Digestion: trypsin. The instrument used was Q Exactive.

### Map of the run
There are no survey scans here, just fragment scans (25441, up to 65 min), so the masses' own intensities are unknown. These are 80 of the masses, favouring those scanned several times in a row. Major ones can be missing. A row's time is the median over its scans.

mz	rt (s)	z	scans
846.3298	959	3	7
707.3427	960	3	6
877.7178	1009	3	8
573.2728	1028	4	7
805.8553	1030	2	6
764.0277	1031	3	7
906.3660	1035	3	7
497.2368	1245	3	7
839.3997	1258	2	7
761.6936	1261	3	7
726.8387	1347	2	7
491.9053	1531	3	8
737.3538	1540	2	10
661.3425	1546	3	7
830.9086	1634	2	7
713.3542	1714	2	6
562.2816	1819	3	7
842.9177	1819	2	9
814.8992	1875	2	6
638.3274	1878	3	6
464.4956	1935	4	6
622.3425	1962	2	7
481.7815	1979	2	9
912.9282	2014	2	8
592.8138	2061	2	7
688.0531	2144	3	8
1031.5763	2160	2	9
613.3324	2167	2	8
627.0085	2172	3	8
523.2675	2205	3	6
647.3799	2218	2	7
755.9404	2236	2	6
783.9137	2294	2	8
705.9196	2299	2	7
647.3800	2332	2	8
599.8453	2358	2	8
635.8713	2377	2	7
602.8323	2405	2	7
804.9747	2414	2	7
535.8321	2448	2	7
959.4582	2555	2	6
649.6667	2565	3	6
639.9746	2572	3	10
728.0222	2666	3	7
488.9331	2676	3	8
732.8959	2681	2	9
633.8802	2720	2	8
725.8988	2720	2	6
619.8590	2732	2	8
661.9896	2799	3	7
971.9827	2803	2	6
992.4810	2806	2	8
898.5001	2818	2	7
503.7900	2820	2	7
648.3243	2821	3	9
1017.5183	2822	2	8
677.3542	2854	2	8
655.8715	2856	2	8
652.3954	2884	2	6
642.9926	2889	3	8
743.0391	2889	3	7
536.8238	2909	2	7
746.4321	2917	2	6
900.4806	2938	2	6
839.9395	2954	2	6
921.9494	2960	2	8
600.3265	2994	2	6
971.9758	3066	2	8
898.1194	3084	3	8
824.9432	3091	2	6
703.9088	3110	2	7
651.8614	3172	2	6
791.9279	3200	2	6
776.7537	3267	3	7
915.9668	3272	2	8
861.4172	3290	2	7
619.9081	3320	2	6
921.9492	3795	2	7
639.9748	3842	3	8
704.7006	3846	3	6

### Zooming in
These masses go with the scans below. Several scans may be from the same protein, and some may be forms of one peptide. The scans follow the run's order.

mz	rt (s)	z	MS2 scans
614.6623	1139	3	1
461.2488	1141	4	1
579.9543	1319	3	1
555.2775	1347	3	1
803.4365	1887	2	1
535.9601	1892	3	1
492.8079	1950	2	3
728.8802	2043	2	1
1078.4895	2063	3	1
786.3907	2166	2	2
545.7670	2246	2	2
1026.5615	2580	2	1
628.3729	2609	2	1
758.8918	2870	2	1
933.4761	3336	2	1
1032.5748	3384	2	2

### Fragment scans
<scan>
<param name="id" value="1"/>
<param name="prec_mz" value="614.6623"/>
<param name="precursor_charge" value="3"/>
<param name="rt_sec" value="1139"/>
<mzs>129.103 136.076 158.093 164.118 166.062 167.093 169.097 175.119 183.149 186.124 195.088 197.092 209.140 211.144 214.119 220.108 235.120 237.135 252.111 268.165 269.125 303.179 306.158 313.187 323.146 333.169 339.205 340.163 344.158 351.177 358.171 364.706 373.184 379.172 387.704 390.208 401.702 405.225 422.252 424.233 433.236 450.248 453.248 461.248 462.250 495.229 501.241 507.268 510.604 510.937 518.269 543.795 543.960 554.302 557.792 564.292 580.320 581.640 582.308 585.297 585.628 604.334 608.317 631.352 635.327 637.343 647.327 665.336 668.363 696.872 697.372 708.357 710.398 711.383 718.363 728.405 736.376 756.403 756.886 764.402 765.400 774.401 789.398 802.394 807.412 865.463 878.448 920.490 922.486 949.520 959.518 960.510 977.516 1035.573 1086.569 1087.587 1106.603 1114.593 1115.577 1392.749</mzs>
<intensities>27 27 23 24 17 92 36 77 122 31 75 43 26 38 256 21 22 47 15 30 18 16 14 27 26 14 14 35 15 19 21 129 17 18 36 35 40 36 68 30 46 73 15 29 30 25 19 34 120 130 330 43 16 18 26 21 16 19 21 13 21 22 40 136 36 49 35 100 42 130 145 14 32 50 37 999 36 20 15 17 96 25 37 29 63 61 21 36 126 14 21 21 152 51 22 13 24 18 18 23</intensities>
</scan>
Explained peaks: y1 (175.119); y3 (303.179); y4 (390.208); y5 (461.248); y6 (518.269); y7 (631.352); y8 (728.405); y8²⁺ (364.706); y9 (865.463); y9²⁺ (433.236); y10 (922.486); y11 (1035.573); y12 (1106.603); y13²⁺ (604.334); y15²⁺ (668.363); y16²⁺ (696.872); y17²⁺ (765.400); y17³⁺ (510.604); y19³⁺ (581.640); b2 (214.119); b3 (313.187); b4 (450.248); b5 (507.268); b6 (564.292); b7 (635.327); b8 (736.376); b9 (807.412); b10 (920.490); b11 (977.516); b12²⁺ (557.792); y1-NH3 (158.093); y4-NH3 (373.184); y6-NH3 (501.241); y8-H2O (710.398); y8-NH3 (711.383); y9-H2O²⁺ (424.233); y17-H2O²⁺ (756.403); y17-NH3²⁺ (756.886); b2-NH3 (197.092); b8-H2O (718.363); b9-H2O (789.398); a2 (186.124); a4 (422.252); a11 (949.520); HG-CO internal (167.093); PI-CO internal (183.149); HG internal (195.088); VH-CO internal (209.140); PI internal (211.144); HP internal (235.120); VH internal (237.135); HGG internal (252.111); PIG internal (268.165); HGGA internal (323.146); PIGA internal (339.205); NVH internal (351.177); LGHP internal (405.225); y17³⁺ isotope (510.937); y16²⁺ isotope (697.372)
Rank 1: VNVHGGATALGHPIGASGAR (confidence 99%)

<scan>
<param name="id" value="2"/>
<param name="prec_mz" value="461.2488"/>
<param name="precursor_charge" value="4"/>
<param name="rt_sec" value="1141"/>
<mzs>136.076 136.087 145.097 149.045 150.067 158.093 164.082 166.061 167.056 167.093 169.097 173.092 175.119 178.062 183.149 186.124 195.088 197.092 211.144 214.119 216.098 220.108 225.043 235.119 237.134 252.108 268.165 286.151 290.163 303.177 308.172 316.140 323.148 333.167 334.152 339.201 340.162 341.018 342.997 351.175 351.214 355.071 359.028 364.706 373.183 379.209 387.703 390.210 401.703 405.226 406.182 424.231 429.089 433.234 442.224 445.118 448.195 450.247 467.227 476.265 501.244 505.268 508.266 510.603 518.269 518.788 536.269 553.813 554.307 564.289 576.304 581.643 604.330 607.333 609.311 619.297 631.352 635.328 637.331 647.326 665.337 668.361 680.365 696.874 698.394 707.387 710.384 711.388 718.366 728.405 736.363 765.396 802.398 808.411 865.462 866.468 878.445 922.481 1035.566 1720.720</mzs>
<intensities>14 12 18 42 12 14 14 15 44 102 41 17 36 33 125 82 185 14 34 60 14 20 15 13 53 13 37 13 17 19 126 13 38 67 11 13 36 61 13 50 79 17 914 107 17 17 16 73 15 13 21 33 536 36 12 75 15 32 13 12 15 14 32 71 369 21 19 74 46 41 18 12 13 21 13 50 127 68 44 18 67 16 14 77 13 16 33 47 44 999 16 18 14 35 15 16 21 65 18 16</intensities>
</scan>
Same neutral mass as scan 1, at another charge and at about the same time. Shared peaks include scan 1's y10, y11, y13²⁺, y15²⁺, y16²⁺, y17²⁺, y17³⁺ and y19³⁺.
Explained peaks: y1 (175.119); y3 (303.177); y4 (390.210); y6 (518.269); y7 (631.352); y8 (728.405); y8²⁺ (364.706); y9 (865.462); y9²⁺ (433.234); y10 (922.481); y10³⁺ (308.172); y11 (1035.566); y12²⁺ (553.813); y13²⁺ (604.330); y15²⁺ (668.361); y16²⁺ (696.874); y17²⁺ (765.396); y17³⁺ (510.603); y19³⁺ (581.643); b2 (214.119); b4 (450.247); b6 (564.289); b7 (635.328); b8 (736.363); y1-NH3 (158.093); y3-NH3 (286.151); y4-NH3 (373.183); y6-NH3 (501.244); y8-H2O (710.384); y8-NH3 (711.388); y9-H2O²⁺ (424.231); b2-NH3 (197.092); b8-H2O (718.366); a2 (186.124); a7 (607.333); AT-CO internal (145.097); HG-CO internal (167.093); AT internal (173.092); PI-CO internal (183.149); HG internal (195.088); PI internal (211.144); GAS internal (216.098); HP internal (235.119); VH internal (237.134); HGG internal (252.108); PIG internal (268.165); HGGA internal (323.148); PIGA internal (339.201); NVH internal (351.175); ALGH internal (379.209); LGHP internal (405.226); y9 isotope (866.468)
Rank 1: VNVHGGATALGHPIGASGAR (confidence 99%)

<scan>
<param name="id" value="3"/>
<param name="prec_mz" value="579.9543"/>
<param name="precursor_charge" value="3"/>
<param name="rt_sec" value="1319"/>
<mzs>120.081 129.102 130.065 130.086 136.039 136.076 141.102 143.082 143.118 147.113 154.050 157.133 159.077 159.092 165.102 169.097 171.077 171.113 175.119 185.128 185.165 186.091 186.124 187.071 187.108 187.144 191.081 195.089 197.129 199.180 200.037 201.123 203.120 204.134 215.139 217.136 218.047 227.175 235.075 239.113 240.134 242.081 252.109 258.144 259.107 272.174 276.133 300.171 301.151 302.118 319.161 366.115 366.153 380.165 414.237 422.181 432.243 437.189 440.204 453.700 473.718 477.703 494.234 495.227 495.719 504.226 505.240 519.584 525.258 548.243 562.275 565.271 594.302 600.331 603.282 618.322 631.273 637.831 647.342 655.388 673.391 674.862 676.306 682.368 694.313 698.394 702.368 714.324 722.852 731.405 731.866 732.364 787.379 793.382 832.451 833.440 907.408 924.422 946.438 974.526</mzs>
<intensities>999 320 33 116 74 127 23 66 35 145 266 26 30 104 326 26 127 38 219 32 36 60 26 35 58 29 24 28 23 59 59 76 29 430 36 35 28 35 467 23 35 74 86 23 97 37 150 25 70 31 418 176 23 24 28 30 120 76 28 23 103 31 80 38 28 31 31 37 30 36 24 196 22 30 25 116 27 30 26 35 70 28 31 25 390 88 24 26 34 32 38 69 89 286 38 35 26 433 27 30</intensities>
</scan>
Explained peaks: y1 (147.113); y2 (204.134); y3 (319.161); y4 (432.243); y5 (618.322); y6 (731.405); y7 (832.451); y14²⁺ (731.866); b2 (276.133); b9²⁺ (453.700); b10²⁺ (504.226); y1-H2O (129.102); y1-NH3 (130.086); y2-H2O (186.124); y2-NH3 (187.108); y4-H2O (414.237); y5-NH3²⁺ (301.151); y14-H2O²⁺ (722.852); b2-NH3 (259.107); b7-H2O (694.313); b10-H2O²⁺ (495.227); b10-NH3²⁺ (495.719); b15-H2O²⁺ (787.379); GGH internal (252.109); GGHN internal (366.153); QGGH internal (380.165); imm F (120.081); imm W (159.092)
Rank 1: FQGGHNAGHTLWIN[+0.9840]GK (confidence 99%)

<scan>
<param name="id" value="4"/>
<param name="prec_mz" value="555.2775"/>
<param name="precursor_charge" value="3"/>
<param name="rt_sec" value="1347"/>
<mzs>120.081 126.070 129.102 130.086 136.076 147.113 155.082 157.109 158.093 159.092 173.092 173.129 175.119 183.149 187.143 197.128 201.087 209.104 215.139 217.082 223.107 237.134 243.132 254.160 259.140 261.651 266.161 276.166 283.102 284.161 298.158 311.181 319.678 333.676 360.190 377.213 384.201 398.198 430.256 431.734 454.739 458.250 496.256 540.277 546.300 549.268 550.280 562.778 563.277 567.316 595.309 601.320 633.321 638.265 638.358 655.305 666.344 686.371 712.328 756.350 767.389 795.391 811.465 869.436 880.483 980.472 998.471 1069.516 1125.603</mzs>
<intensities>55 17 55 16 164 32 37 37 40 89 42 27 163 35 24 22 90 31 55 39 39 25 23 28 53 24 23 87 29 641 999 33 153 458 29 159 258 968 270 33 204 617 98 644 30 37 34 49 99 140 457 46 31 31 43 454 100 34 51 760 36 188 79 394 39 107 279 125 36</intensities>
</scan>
Explained peaks: y1 (175.119); y2 (276.166); y3 (377.213); y4 (540.277); y5 (655.305); y6 (756.350); y7 (869.436); y8 (998.471); y9 (1069.516); b2 (254.160); b3 (311.181); b4 (458.250); b5 (595.309); b5²⁺ (298.158); b6 (666.344); b6²⁺ (333.676); b7 (795.391); b7²⁺ (398.198); b8²⁺ (454.739); b10²⁺ (562.778); y1-H2O (157.109); y1-NH3 (158.093); y2-NH3 (259.140); y3-NH3 (360.190); y8-H2O (980.472); b2-NH3 (237.134); b9-H2O²⁺ (496.256); a4 (430.256); a5 (567.316); a7 (767.389); p-H2O³⁺ (549.268); PG internal (155.082); AE-CO internal (173.092); LT-CO internal (187.143); LT-H2O internal (197.128); AE internal (201.087); HA internal (209.104); LT internal (215.139); TD internal (217.082); EL internal (243.132); imm F (120.081); imm Y (136.076)
Rank 1: RPGFHAELTDYTTR (confidence 99%)

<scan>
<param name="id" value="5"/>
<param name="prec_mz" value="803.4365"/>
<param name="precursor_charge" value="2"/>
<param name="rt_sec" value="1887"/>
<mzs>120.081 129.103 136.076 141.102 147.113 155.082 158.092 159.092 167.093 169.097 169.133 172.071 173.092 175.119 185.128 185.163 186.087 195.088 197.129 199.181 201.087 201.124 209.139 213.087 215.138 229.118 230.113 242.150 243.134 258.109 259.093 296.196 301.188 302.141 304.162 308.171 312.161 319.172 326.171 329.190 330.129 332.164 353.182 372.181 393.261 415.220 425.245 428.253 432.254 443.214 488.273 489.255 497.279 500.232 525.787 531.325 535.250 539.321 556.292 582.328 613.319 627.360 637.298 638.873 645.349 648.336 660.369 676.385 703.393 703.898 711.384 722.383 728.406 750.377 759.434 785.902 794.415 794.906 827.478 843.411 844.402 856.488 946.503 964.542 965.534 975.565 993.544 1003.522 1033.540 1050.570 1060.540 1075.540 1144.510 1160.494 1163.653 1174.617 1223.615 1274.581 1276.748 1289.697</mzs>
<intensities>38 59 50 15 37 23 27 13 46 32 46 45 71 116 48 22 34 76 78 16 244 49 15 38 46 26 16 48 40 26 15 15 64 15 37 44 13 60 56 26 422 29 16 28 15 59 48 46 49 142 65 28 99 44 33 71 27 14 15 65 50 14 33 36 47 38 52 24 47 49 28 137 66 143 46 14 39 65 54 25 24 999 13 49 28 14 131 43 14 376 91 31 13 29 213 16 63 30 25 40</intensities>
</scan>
Explained peaks: y1 (175.119); y3 (319.172); y4 (432.254); y5 (531.325); y6 (660.369); y7 (759.434); y8 (856.488); y9 (993.544); y9²⁺ (497.279); y10 (1050.570); y10²⁺ (525.787); y11 (1163.653); y11²⁺ (582.328); y12 (1276.748); y12²⁺ (638.873); y13²⁺ (703.393); b2 (201.087); b3 (330.129); b4 (443.214); b5 (556.292); b6 (613.319); b7 (750.377); b9 (946.503); b10 (1075.540); b11 (1174.617); y1-NH3 (158.092); y9-H2O²⁺ (488.273); y10-NH3 (1033.540); a2 (173.092); a4 (415.220); a7 (722.383); GH-CO internal (167.093); PV-CO internal (169.133); GH internal (195.088); PV internal (197.129); IS internal (201.124); EI-CO internal (215.138); VE internal (229.118); EI internal (243.134); EE internal (259.093); LGH internal (308.171); PVE internal (326.171); y13²⁺ isotope (703.898)
Rank 1: AEEILGHPVEVISGR (confidence 99%)

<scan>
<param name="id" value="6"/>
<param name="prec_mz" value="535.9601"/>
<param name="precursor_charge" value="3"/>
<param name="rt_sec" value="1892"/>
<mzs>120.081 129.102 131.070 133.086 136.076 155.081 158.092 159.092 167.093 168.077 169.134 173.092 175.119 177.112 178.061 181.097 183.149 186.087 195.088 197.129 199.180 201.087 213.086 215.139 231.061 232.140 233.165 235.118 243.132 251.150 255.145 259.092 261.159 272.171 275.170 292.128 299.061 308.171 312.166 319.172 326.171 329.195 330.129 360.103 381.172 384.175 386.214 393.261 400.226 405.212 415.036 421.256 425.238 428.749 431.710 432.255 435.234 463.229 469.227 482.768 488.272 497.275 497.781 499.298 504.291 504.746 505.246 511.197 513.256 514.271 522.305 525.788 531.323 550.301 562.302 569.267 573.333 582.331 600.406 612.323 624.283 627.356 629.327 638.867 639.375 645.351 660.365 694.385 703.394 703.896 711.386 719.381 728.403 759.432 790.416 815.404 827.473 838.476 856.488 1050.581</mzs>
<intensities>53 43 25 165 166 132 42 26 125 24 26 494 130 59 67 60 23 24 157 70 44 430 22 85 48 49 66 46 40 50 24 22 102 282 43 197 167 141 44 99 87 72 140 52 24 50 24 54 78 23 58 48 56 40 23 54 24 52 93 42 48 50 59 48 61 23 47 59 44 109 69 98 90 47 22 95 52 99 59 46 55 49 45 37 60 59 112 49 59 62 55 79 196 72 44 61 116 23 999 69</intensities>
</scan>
The same neutral mass as scan 5, in a different charge state and at about the same time. The peaks in common include scan 5's y7, y8, y9²⁺, y10, y10²⁺, y11²⁺, y12²⁺ and y13²⁺.
Explained peaks: y1 (175.119); y2 (232.140); y3 (319.172); y4 (432.255); y5 (531.323); y6 (660.365); y7 (759.432); y8 (856.488); y8²⁺ (428.749); y9²⁺ (497.275); y10 (1050.581); y10²⁺ (525.788); y11²⁺ (582.331); y12²⁺ (638.867); y13²⁺ (703.394); b2 (201.087); b3 (330.129); y1-NH3 (158.092); y8-H2O (838.476); y9-H2O²⁺ (488.272); y13-H2O²⁺ (694.385); a2 (173.092); LGH internal (308.171); PVE internal (326.171); ILGH internal (421.256); PVEV internal (425.238); HPVE internal (463.229); y9²⁺ isotope (497.781); y13²⁺ isotope (703.896)
Rank 1: AEEILGHPVEVISGR (confidence 99%)

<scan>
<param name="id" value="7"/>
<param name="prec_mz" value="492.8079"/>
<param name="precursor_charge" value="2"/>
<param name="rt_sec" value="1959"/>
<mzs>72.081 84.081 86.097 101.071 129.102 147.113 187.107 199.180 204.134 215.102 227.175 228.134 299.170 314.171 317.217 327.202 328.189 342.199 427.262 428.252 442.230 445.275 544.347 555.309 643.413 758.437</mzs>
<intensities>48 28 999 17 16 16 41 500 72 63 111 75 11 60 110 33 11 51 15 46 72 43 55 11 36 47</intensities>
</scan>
Explained peaks: y1 (147.113); y2 (204.134); y3 (317.217); y4 (445.275); y5 (544.347); y6 (643.413); y7 (758.437); b2 (227.175); b3 (342.199); y1-H2O (129.102); y2-NH3 (187.107); y4-NH3 (428.252); y8-H2O²⁺ (427.262); a2 (199.180); DV internal (215.102); VQ internal (228.134); QIG internal (299.170); DVV internal (314.171); VVQ internal (327.202); DVVQ internal (442.230); imm V (72.081); imm K-NH3 (84.081); imm L/I (86.097); imm Q (101.071)
Rank 1: LLDVVQIGK (confidence 99%)

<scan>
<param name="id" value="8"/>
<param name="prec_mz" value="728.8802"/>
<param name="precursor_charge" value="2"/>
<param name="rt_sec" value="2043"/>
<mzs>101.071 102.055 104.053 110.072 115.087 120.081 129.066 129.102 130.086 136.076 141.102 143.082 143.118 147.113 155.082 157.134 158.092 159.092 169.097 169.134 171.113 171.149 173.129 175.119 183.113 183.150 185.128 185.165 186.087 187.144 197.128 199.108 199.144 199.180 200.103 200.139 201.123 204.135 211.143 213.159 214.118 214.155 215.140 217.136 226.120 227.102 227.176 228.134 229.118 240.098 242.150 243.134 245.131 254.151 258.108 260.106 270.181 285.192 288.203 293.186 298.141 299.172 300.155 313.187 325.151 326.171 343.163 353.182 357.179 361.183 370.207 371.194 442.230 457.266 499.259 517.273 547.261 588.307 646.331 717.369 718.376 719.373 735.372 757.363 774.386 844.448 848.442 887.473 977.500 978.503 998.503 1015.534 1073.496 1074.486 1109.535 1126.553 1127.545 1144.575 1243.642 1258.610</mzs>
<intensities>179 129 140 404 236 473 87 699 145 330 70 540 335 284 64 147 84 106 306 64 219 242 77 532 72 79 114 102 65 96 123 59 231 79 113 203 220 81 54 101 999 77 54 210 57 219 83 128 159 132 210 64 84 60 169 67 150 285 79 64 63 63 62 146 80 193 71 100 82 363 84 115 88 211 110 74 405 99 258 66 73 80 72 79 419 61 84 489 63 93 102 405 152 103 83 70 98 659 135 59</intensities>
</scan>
Explained peaks: y1 (175.119); y3 (361.183); y4 (547.261); y5 (646.331); y6 (774.386); y7 (887.473); y8 (1015.534); y9 (1144.575); y10 (1243.642); b2 (143.082); b3 (214.118); b4 (313.187); b5 (442.230); y1-NH3 (158.092); y6-NH3 (757.363); y8-NH3 (998.503); y8-H2O²⁺ (499.259); y9-H2O (1126.553); y9-NH3 (1127.545); a2 (115.087); a4 (285.192); AAV internal (242.150); AVE internal (300.155); EQL-H2O internal (353.182); VEQ internal (357.179); QLQ internal (370.207); EQL internal (371.194); imm Q (101.071); imm E (102.055); imm W (159.092)
Rank 1: AAAVEQLQVWGER (confidence 99%)

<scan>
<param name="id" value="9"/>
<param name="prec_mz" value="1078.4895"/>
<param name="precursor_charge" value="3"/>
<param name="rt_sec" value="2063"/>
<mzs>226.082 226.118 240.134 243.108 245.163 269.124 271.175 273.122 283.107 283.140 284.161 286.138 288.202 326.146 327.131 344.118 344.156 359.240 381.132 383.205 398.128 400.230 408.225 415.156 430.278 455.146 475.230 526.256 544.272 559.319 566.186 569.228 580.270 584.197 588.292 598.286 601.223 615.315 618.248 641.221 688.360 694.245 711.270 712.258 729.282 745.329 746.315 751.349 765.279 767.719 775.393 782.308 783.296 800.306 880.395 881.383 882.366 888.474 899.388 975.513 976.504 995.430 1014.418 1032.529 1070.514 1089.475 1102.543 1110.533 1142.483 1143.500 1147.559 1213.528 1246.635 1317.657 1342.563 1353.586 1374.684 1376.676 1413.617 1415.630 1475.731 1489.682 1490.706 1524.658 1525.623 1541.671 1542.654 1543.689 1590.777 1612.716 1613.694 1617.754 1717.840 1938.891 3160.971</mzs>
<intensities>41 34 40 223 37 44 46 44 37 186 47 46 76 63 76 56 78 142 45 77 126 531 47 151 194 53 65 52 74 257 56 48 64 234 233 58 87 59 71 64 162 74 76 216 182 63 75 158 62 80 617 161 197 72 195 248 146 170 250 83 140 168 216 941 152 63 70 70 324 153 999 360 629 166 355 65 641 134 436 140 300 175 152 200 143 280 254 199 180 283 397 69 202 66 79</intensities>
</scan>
Explained peaks: y2 (288.202); y3 (359.240); y4 (430.278); y5 (559.319); y6 (688.360); y7 (775.393); y8 (888.474); y9 (975.513); y10 (1032.529); y11 (1147.559); y12 (1246.635); y13 (1317.657); y14 (1374.684); y15 (1475.731); y18 (1717.840); y23²⁺ (1110.533); b4 (344.118); b5 (415.156); b7 (601.223); b9 (729.282); b10 (800.306); b11 (899.388); b12 (1014.418); b16 (1353.586); y2-NH3 (271.175); y12-NH3²⁺ (615.315); b5-NH3 (398.128); b6-NH3 (455.146); b7-NH3 (584.197); b8-NH3 (641.221); b9-H2O (711.270); b9-NH3 (712.258); b10-H2O (782.308); b10-NH3 (783.296); b11-H2O (881.383); b11-NH3 (882.366); NAG internal (243.108); PNA internal (283.140); AVD internal (286.138); DPN internal (327.131); GANT internal (344.156)
Rank 1: GGDNAGEGAAVDPNAGYGANTGAVDGSLSEEAALR (confidence 99%)

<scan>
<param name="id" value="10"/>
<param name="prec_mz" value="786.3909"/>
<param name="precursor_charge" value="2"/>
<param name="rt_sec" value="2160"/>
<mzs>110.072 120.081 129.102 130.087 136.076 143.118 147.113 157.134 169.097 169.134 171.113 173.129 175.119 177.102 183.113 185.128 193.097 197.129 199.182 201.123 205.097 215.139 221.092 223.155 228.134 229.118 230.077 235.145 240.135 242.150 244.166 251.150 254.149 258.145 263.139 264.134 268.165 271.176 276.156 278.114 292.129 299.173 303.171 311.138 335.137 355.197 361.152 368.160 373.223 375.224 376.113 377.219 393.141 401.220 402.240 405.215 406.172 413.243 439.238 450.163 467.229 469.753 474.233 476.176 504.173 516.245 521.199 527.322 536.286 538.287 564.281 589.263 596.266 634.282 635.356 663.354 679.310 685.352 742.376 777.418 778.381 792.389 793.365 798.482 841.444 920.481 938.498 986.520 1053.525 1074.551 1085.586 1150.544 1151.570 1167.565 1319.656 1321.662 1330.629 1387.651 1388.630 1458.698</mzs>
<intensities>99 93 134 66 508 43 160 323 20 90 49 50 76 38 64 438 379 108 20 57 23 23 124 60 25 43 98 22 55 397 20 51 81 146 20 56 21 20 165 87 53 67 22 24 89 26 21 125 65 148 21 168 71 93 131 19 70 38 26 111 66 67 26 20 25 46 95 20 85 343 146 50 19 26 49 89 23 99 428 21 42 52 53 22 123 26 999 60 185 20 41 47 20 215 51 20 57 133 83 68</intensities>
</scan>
Explained peaks: y1 (147.113); y2 (276.156); y3 (375.224); y4 (538.287); y5 (685.352); y6 (742.376); y7 (841.444); y8 (938.498); y8²⁺ (469.753); y9 (1053.525); y10 (1167.565); y11 (1330.629); y12 (1387.651); y13 (1458.698); b2 (185.128); b3 (242.150); b4 (405.215); b6 (634.282); y1-H2O (129.102); y1-NH3 (130.087); y2-H2O (258.145); y8-H2O (920.481); y10-NH3 (1150.544); a2 (157.134); a4 (377.219); PV-CO internal (169.134); GF-CO internal (177.102); GY-CO internal (193.097); PV internal (197.129); VE-CO internal (201.123); GF internal (205.097); GY internal (221.092); VE internal (229.118); ND internal (230.077); YV-CO internal (235.145); PVG internal (254.149); YV internal (263.139); YN internal (278.114); AGY internal (292.129); FY internal (311.138); GYN internal (335.137); GFY internal (368.160); YND internal (393.141); PVGF internal (401.220); AGYN internal (406.172); GYND internal (450.163); VGFY internal (467.229); PVGFY internal (564.281); PVGFYV internal (663.354); imm F (120.081); imm Y (136.076)
Rank 1: IAGYNDPVGFYVEK (confidence 99%)

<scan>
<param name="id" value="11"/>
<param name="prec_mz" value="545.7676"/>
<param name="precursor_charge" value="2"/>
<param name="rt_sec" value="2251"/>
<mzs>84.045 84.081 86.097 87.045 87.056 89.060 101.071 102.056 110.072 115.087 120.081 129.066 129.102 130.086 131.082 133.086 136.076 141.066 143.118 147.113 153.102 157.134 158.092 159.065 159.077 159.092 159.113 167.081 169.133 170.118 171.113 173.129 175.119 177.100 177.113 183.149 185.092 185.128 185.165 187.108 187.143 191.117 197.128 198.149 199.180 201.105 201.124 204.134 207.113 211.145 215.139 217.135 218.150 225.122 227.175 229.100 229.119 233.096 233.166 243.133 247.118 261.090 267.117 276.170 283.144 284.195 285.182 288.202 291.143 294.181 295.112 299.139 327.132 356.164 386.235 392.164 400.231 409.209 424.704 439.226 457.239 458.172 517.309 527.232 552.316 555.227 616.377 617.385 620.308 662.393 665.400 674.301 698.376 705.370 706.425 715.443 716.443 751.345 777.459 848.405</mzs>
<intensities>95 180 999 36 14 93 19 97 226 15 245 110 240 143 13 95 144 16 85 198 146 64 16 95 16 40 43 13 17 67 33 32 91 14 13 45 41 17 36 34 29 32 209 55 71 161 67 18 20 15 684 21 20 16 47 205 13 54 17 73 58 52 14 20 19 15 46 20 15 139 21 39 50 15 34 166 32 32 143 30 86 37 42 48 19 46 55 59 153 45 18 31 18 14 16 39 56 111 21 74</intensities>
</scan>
Explained peaks: y1 (147.113); y2 (294.181); y3 (457.239); y4 (620.308); y5 (751.345); y6 (848.405); y6²⁺ (424.704); b2 (243.133); y1-H2O (129.102); y1-NH3 (130.086); y2-H2O (276.170); b2-H2O (225.122); a1 (102.056); a2 (215.139); IP-CO internal (183.149); PM-CO internal (201.105); IP internal (211.145); PM internal (229.100); MY-CO internal (267.117); MY internal (295.112); YY-CO internal (299.139); YY internal (327.132); PMY internal (392.164); MYY internal (458.172); PMYY internal (555.227); imm E-H2O (84.045); imm K-NH3 (84.081); imm L/I (86.097); imm F (120.081); imm Y (136.076)
Rank 1: EIPMYYFK (confidence 99%)

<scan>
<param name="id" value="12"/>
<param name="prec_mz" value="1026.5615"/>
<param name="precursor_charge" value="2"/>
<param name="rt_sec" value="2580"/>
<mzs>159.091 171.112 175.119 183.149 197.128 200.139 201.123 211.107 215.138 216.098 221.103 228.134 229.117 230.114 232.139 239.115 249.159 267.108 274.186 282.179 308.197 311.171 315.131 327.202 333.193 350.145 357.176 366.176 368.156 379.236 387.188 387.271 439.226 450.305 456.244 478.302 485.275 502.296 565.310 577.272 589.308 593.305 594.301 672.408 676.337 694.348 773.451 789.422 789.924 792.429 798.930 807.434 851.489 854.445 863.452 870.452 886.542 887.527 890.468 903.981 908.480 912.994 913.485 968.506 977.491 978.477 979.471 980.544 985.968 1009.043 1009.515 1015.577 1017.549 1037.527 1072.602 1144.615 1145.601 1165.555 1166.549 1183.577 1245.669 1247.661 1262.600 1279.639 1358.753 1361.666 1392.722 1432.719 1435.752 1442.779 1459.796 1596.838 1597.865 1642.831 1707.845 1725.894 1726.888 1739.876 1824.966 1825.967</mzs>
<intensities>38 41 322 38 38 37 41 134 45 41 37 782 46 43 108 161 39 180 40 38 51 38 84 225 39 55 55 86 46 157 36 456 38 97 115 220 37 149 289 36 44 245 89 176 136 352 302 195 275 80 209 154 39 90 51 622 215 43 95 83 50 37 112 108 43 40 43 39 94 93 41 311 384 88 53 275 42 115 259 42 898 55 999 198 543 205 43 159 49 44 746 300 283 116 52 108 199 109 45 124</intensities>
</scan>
Explained peaks: y1 (175.119); y2 (274.186); y3 (387.271); y4 (502.296); y6 (672.408); y7 (773.451); y8 (886.542); y9 (1015.577); y10 (1144.615); y11 (1245.669); y12 (1358.753); y13 (1459.796); y14 (1596.838); y14²⁺ (798.930); y15 (1725.894); y15²⁺ (863.452); y16 (1824.966); y16²⁺ (912.994); b2 (228.134); b3 (327.202); b4 (456.244); b5 (593.305); b6 (694.348); b7 (807.434); b8 (908.480); b9 (1037.527); b11 (1279.639); y4-NH3 (485.275); y13-NH3 (1442.779); y14-H2O²⁺ (789.924); y15-H2O²⁺ (854.445); y16-H2O²⁺ (903.981); y17-NH3²⁺ (968.506); b2-NH3 (211.107); b6-H2O (676.337); b7-H2O (789.422); b8-H2O (890.468); a2 (200.139); a5 (565.310); p-H2O²⁺ (1017.549); GI internal (171.112); TI-H2O internal (197.128); VE-CO internal (201.123); TI internal (215.138); HT-H2O internal (221.103); VE internal (229.117); HT internal (239.115); EH internal (267.108); EHT-H2O internal (350.145); QVE internal (357.176); VEH internal (366.176); EHT internal (368.156); TGID internal (387.188); y15 isotope (1726.888)
Rank 1: VQVEHTITEEITGIDIVR (confidence 90%)

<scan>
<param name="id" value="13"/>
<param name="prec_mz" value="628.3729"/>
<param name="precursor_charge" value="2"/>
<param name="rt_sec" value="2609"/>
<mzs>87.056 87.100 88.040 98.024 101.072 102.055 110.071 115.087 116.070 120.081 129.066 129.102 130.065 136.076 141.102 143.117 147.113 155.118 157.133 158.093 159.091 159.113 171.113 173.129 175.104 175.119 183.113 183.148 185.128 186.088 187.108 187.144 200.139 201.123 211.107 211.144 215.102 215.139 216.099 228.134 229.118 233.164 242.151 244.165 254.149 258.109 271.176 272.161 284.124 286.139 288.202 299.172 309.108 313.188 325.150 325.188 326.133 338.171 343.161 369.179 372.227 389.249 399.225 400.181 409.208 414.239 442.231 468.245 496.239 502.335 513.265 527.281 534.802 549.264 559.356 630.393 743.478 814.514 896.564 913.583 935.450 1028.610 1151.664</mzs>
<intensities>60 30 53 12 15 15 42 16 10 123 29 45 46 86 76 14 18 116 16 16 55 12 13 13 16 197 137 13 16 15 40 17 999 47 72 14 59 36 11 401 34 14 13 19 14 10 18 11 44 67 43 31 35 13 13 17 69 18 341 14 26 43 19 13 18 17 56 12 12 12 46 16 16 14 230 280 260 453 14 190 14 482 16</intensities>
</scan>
Explained peaks: y1 (175.119); y2 (288.202); y3 (389.249); y4 (502.335); y5 (559.356); y6 (630.393); y7 (743.478); y8 (814.514); y9 (913.583); y10 (1028.610); b2 (228.134); b3 (343.161); b4 (442.231); b5 (513.265); y1-NH3 (158.093); y2-NH3 (271.176); y3-NH3 (372.227); y9-NH3 (896.564); b2-NH3 (211.107); b3-H2O (325.150); b3-NH3 (326.133); b5-NH3 (496.239); a1 (87.056); a2 (200.139); AG-CO internal (101.072); AG internal (129.066); VA-CO internal (143.117); AL-CO internal (157.133); VA internal (171.113); AL internal (185.128); DV-CO internal (187.108); IT-CO internal (187.144); ID-CO internal (201.123); DV internal (215.102); IT internal (215.139); ID internal (229.118); LAG internal (242.151); GIT-H2O internal (254.149); GIT internal (272.161); DVA internal (286.139); ALAG internal (313.188); IDVA internal (399.225); imm D (88.040)
Rank 1: NIDVALAGITIR (confidence 99%)

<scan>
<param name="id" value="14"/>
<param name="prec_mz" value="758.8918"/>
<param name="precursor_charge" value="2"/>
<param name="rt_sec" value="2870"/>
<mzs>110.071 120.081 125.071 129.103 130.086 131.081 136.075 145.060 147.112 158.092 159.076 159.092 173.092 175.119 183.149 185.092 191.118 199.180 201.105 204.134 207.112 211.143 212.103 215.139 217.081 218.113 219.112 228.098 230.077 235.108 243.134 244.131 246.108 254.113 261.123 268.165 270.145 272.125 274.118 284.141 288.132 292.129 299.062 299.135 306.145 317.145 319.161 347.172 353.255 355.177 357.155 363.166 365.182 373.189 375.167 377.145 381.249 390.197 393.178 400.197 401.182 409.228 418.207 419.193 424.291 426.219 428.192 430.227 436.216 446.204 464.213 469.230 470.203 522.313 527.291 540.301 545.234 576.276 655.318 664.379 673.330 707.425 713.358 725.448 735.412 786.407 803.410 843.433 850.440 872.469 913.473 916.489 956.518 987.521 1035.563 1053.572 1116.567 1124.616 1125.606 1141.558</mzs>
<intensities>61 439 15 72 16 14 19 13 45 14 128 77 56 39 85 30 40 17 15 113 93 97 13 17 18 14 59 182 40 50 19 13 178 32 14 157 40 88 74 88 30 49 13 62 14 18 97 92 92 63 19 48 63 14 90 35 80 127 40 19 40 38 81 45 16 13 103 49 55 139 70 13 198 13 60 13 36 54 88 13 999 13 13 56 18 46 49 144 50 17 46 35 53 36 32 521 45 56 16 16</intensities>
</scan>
Explained peaks: y1 (147.112); y2 (204.134); y3 (319.161); y4 (390.197); y5 (576.276); y6 (673.330); y7 (786.407); y8 (843.433); y9 (956.518); y10 (1053.572); y10²⁺ (527.291); y11 (1124.616); b2 (159.076); b3 (246.108); b4 (393.178); b5 (464.213); y1-H2O (129.103); y1-NH3 (130.086); y6-H2O (655.318); y10-H2O (1035.563); b3-H2O (228.098); b4-H2O (375.167); b5-H2O (446.204); b8-H2O (713.358); a2 (131.081); a3 (218.113); a4 (365.182); a5 (436.216); GS internal (145.060); PL-CO internal (183.149); FA-CO internal (191.118); SF-CO internal (207.112); PL internal (211.143); FA internal (219.112); SF internal (235.108); PLG internal (268.165); GSF-H2O internal (274.118); PW internal (284.141); SFA-H2O internal (288.132); GSF internal (292.129); SFA internal (306.145); PWA internal (355.177); GSFA internal (363.166); PLGI internal (381.249); PWAD internal (470.203); PLGIPW internal (664.379); imm F (120.081); imm W (159.092)
Rank 1: TGSFAPLGIPWADGK (confidence 99%)

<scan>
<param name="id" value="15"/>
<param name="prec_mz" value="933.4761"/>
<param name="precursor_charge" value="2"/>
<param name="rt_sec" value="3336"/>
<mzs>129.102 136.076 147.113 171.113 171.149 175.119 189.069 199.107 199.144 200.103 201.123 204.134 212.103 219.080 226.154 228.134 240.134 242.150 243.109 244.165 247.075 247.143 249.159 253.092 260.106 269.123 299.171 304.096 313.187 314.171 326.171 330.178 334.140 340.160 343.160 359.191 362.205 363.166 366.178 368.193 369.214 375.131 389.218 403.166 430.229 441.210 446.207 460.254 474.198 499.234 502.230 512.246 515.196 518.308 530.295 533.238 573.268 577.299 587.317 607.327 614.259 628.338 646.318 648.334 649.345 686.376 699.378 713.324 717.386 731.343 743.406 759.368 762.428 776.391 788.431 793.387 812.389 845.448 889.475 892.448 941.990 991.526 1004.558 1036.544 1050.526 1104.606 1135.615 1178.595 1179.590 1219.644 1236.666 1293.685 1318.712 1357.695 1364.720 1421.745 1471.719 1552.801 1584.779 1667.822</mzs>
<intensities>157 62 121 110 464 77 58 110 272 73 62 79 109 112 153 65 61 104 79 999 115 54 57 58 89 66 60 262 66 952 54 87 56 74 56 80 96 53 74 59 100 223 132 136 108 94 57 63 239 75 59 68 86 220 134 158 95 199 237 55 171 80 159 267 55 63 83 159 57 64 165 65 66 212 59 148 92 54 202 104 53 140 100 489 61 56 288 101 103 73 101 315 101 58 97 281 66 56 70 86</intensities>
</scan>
Explained peaks: y1 (147.113); y2 (244.165); y3 (359.191); y4 (430.229); y5 (577.299); y6 (648.334); y7 (776.391); y8 (889.475); y9 (1036.544); y10 (1135.615); y11 (1236.666); y12 (1293.685); y13 (1364.720); y14 (1421.745); y15 (1552.801); y16 (1667.822); b2 (199.144); b3 (314.171); b5 (502.230); b6 (573.268); b8 (731.343); y1-H2O (129.102); y2-H2O (226.154); y7-NH3 (759.368); y11-NH3 (1219.644); b8-H2O (713.324); b9-H2O (812.389); a2 (171.149); MG internal (189.069); QA internal (200.103); TV internal (201.123); DM-CO internal (219.080); LQ internal (242.150); DM internal (247.075); VF internal (247.143); MGA internal (260.106); DMG internal (304.096); LQA internal (313.187); FAD internal (334.140); DMGA internal (375.131); FLQ internal (389.218); VDMG internal (403.166); FLQA internal (460.254)
Rank 1: VVDMGAGTVFLQAFADPK (confidence 99%)

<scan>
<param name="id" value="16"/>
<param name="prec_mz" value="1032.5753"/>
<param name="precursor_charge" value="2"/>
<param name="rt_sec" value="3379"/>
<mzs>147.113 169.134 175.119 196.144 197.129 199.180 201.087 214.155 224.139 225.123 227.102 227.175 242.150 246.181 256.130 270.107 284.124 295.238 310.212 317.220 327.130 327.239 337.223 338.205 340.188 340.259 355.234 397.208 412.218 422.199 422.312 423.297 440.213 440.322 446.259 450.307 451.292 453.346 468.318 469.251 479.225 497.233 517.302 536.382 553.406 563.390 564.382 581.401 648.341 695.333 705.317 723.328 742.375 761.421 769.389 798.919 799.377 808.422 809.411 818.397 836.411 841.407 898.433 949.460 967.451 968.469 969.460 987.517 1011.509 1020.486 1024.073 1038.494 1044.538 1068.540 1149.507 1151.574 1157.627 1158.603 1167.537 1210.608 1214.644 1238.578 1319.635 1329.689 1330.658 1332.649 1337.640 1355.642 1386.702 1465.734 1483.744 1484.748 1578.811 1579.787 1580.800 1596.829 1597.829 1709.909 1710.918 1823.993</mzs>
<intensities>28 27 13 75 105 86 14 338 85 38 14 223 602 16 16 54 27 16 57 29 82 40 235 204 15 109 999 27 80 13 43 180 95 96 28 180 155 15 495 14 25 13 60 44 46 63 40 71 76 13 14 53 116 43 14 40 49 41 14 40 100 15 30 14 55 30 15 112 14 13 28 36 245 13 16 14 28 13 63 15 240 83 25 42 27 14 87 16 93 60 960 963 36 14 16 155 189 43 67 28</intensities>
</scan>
Explained peaks: y1 (147.113); y2 (246.181); y3 (317.220); y4 (446.259); y5 (517.302); y6 (648.341); y7 (761.421); y9 (987.517); y10 (1044.538); y11 (1157.627); y12 (1214.644); y14 (1386.702); y15 (1483.744); y15²⁺ (742.375); y16 (1596.829); y16²⁺ (798.919); y17 (1709.909); b2 (242.150); b3 (355.234); b4 (468.318); b5 (581.401); y15-H2O (1465.734); y16-H2O (1578.811); b2-H2O (224.139); b2-NH3 (225.123); b3-H2O (337.223); b3-NH3 (338.205); b4-H2O (450.307); b4-NH3 (451.292); b5-H2O (563.390); a2 (214.155); a3 (327.239); a4 (440.322); a5 (553.406); IL-CO internal (199.180); AE internal (201.087); PE internal (227.102); IL internal (227.175); PGD internal (270.107); GPE internal (284.124); PGDG internal (327.130); PEI internal (340.188); ILI internal (340.259); IGPE internal (397.208); PGDGI internal (440.213); ILIL internal (453.346); PGDGIG internal (497.233); y15 isotope (1484.748); y16 isotope (1597.829); y17 isotope (1710.918)
Rank 1: QILILPGDGIGPEIMAEAVK (confidence 99%)

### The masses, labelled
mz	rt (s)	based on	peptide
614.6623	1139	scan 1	VNVHGGATALGHPIGASGAR
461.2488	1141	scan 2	VNVHGGATALGHPIGASGAR
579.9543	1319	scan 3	FQGGHNAGHTLWIN[+0.9840]GK
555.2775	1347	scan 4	RPGFHAELTDYTTR
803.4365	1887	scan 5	AEEILGHPVEVISGR
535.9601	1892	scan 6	AEEILGHPVEVISGR
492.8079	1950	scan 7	LLDVVQIGK
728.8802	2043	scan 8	AAAVEQLQVWGER
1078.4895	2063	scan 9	GGDNAGEGAAVDPNAGYGANTGAVDGSLSEEAALR
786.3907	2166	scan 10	IAGYNDPVGFYVEK
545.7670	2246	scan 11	EIPMYYFK
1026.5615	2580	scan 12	VQVEHTITEEITGIDIVR
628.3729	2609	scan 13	NIDVALAGITIR
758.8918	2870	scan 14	TGSFAPLGIPWADGK
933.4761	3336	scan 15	VVDMGAGTVFLQAFADPK
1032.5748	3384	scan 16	QILILPGDGIGPEIMAEAVK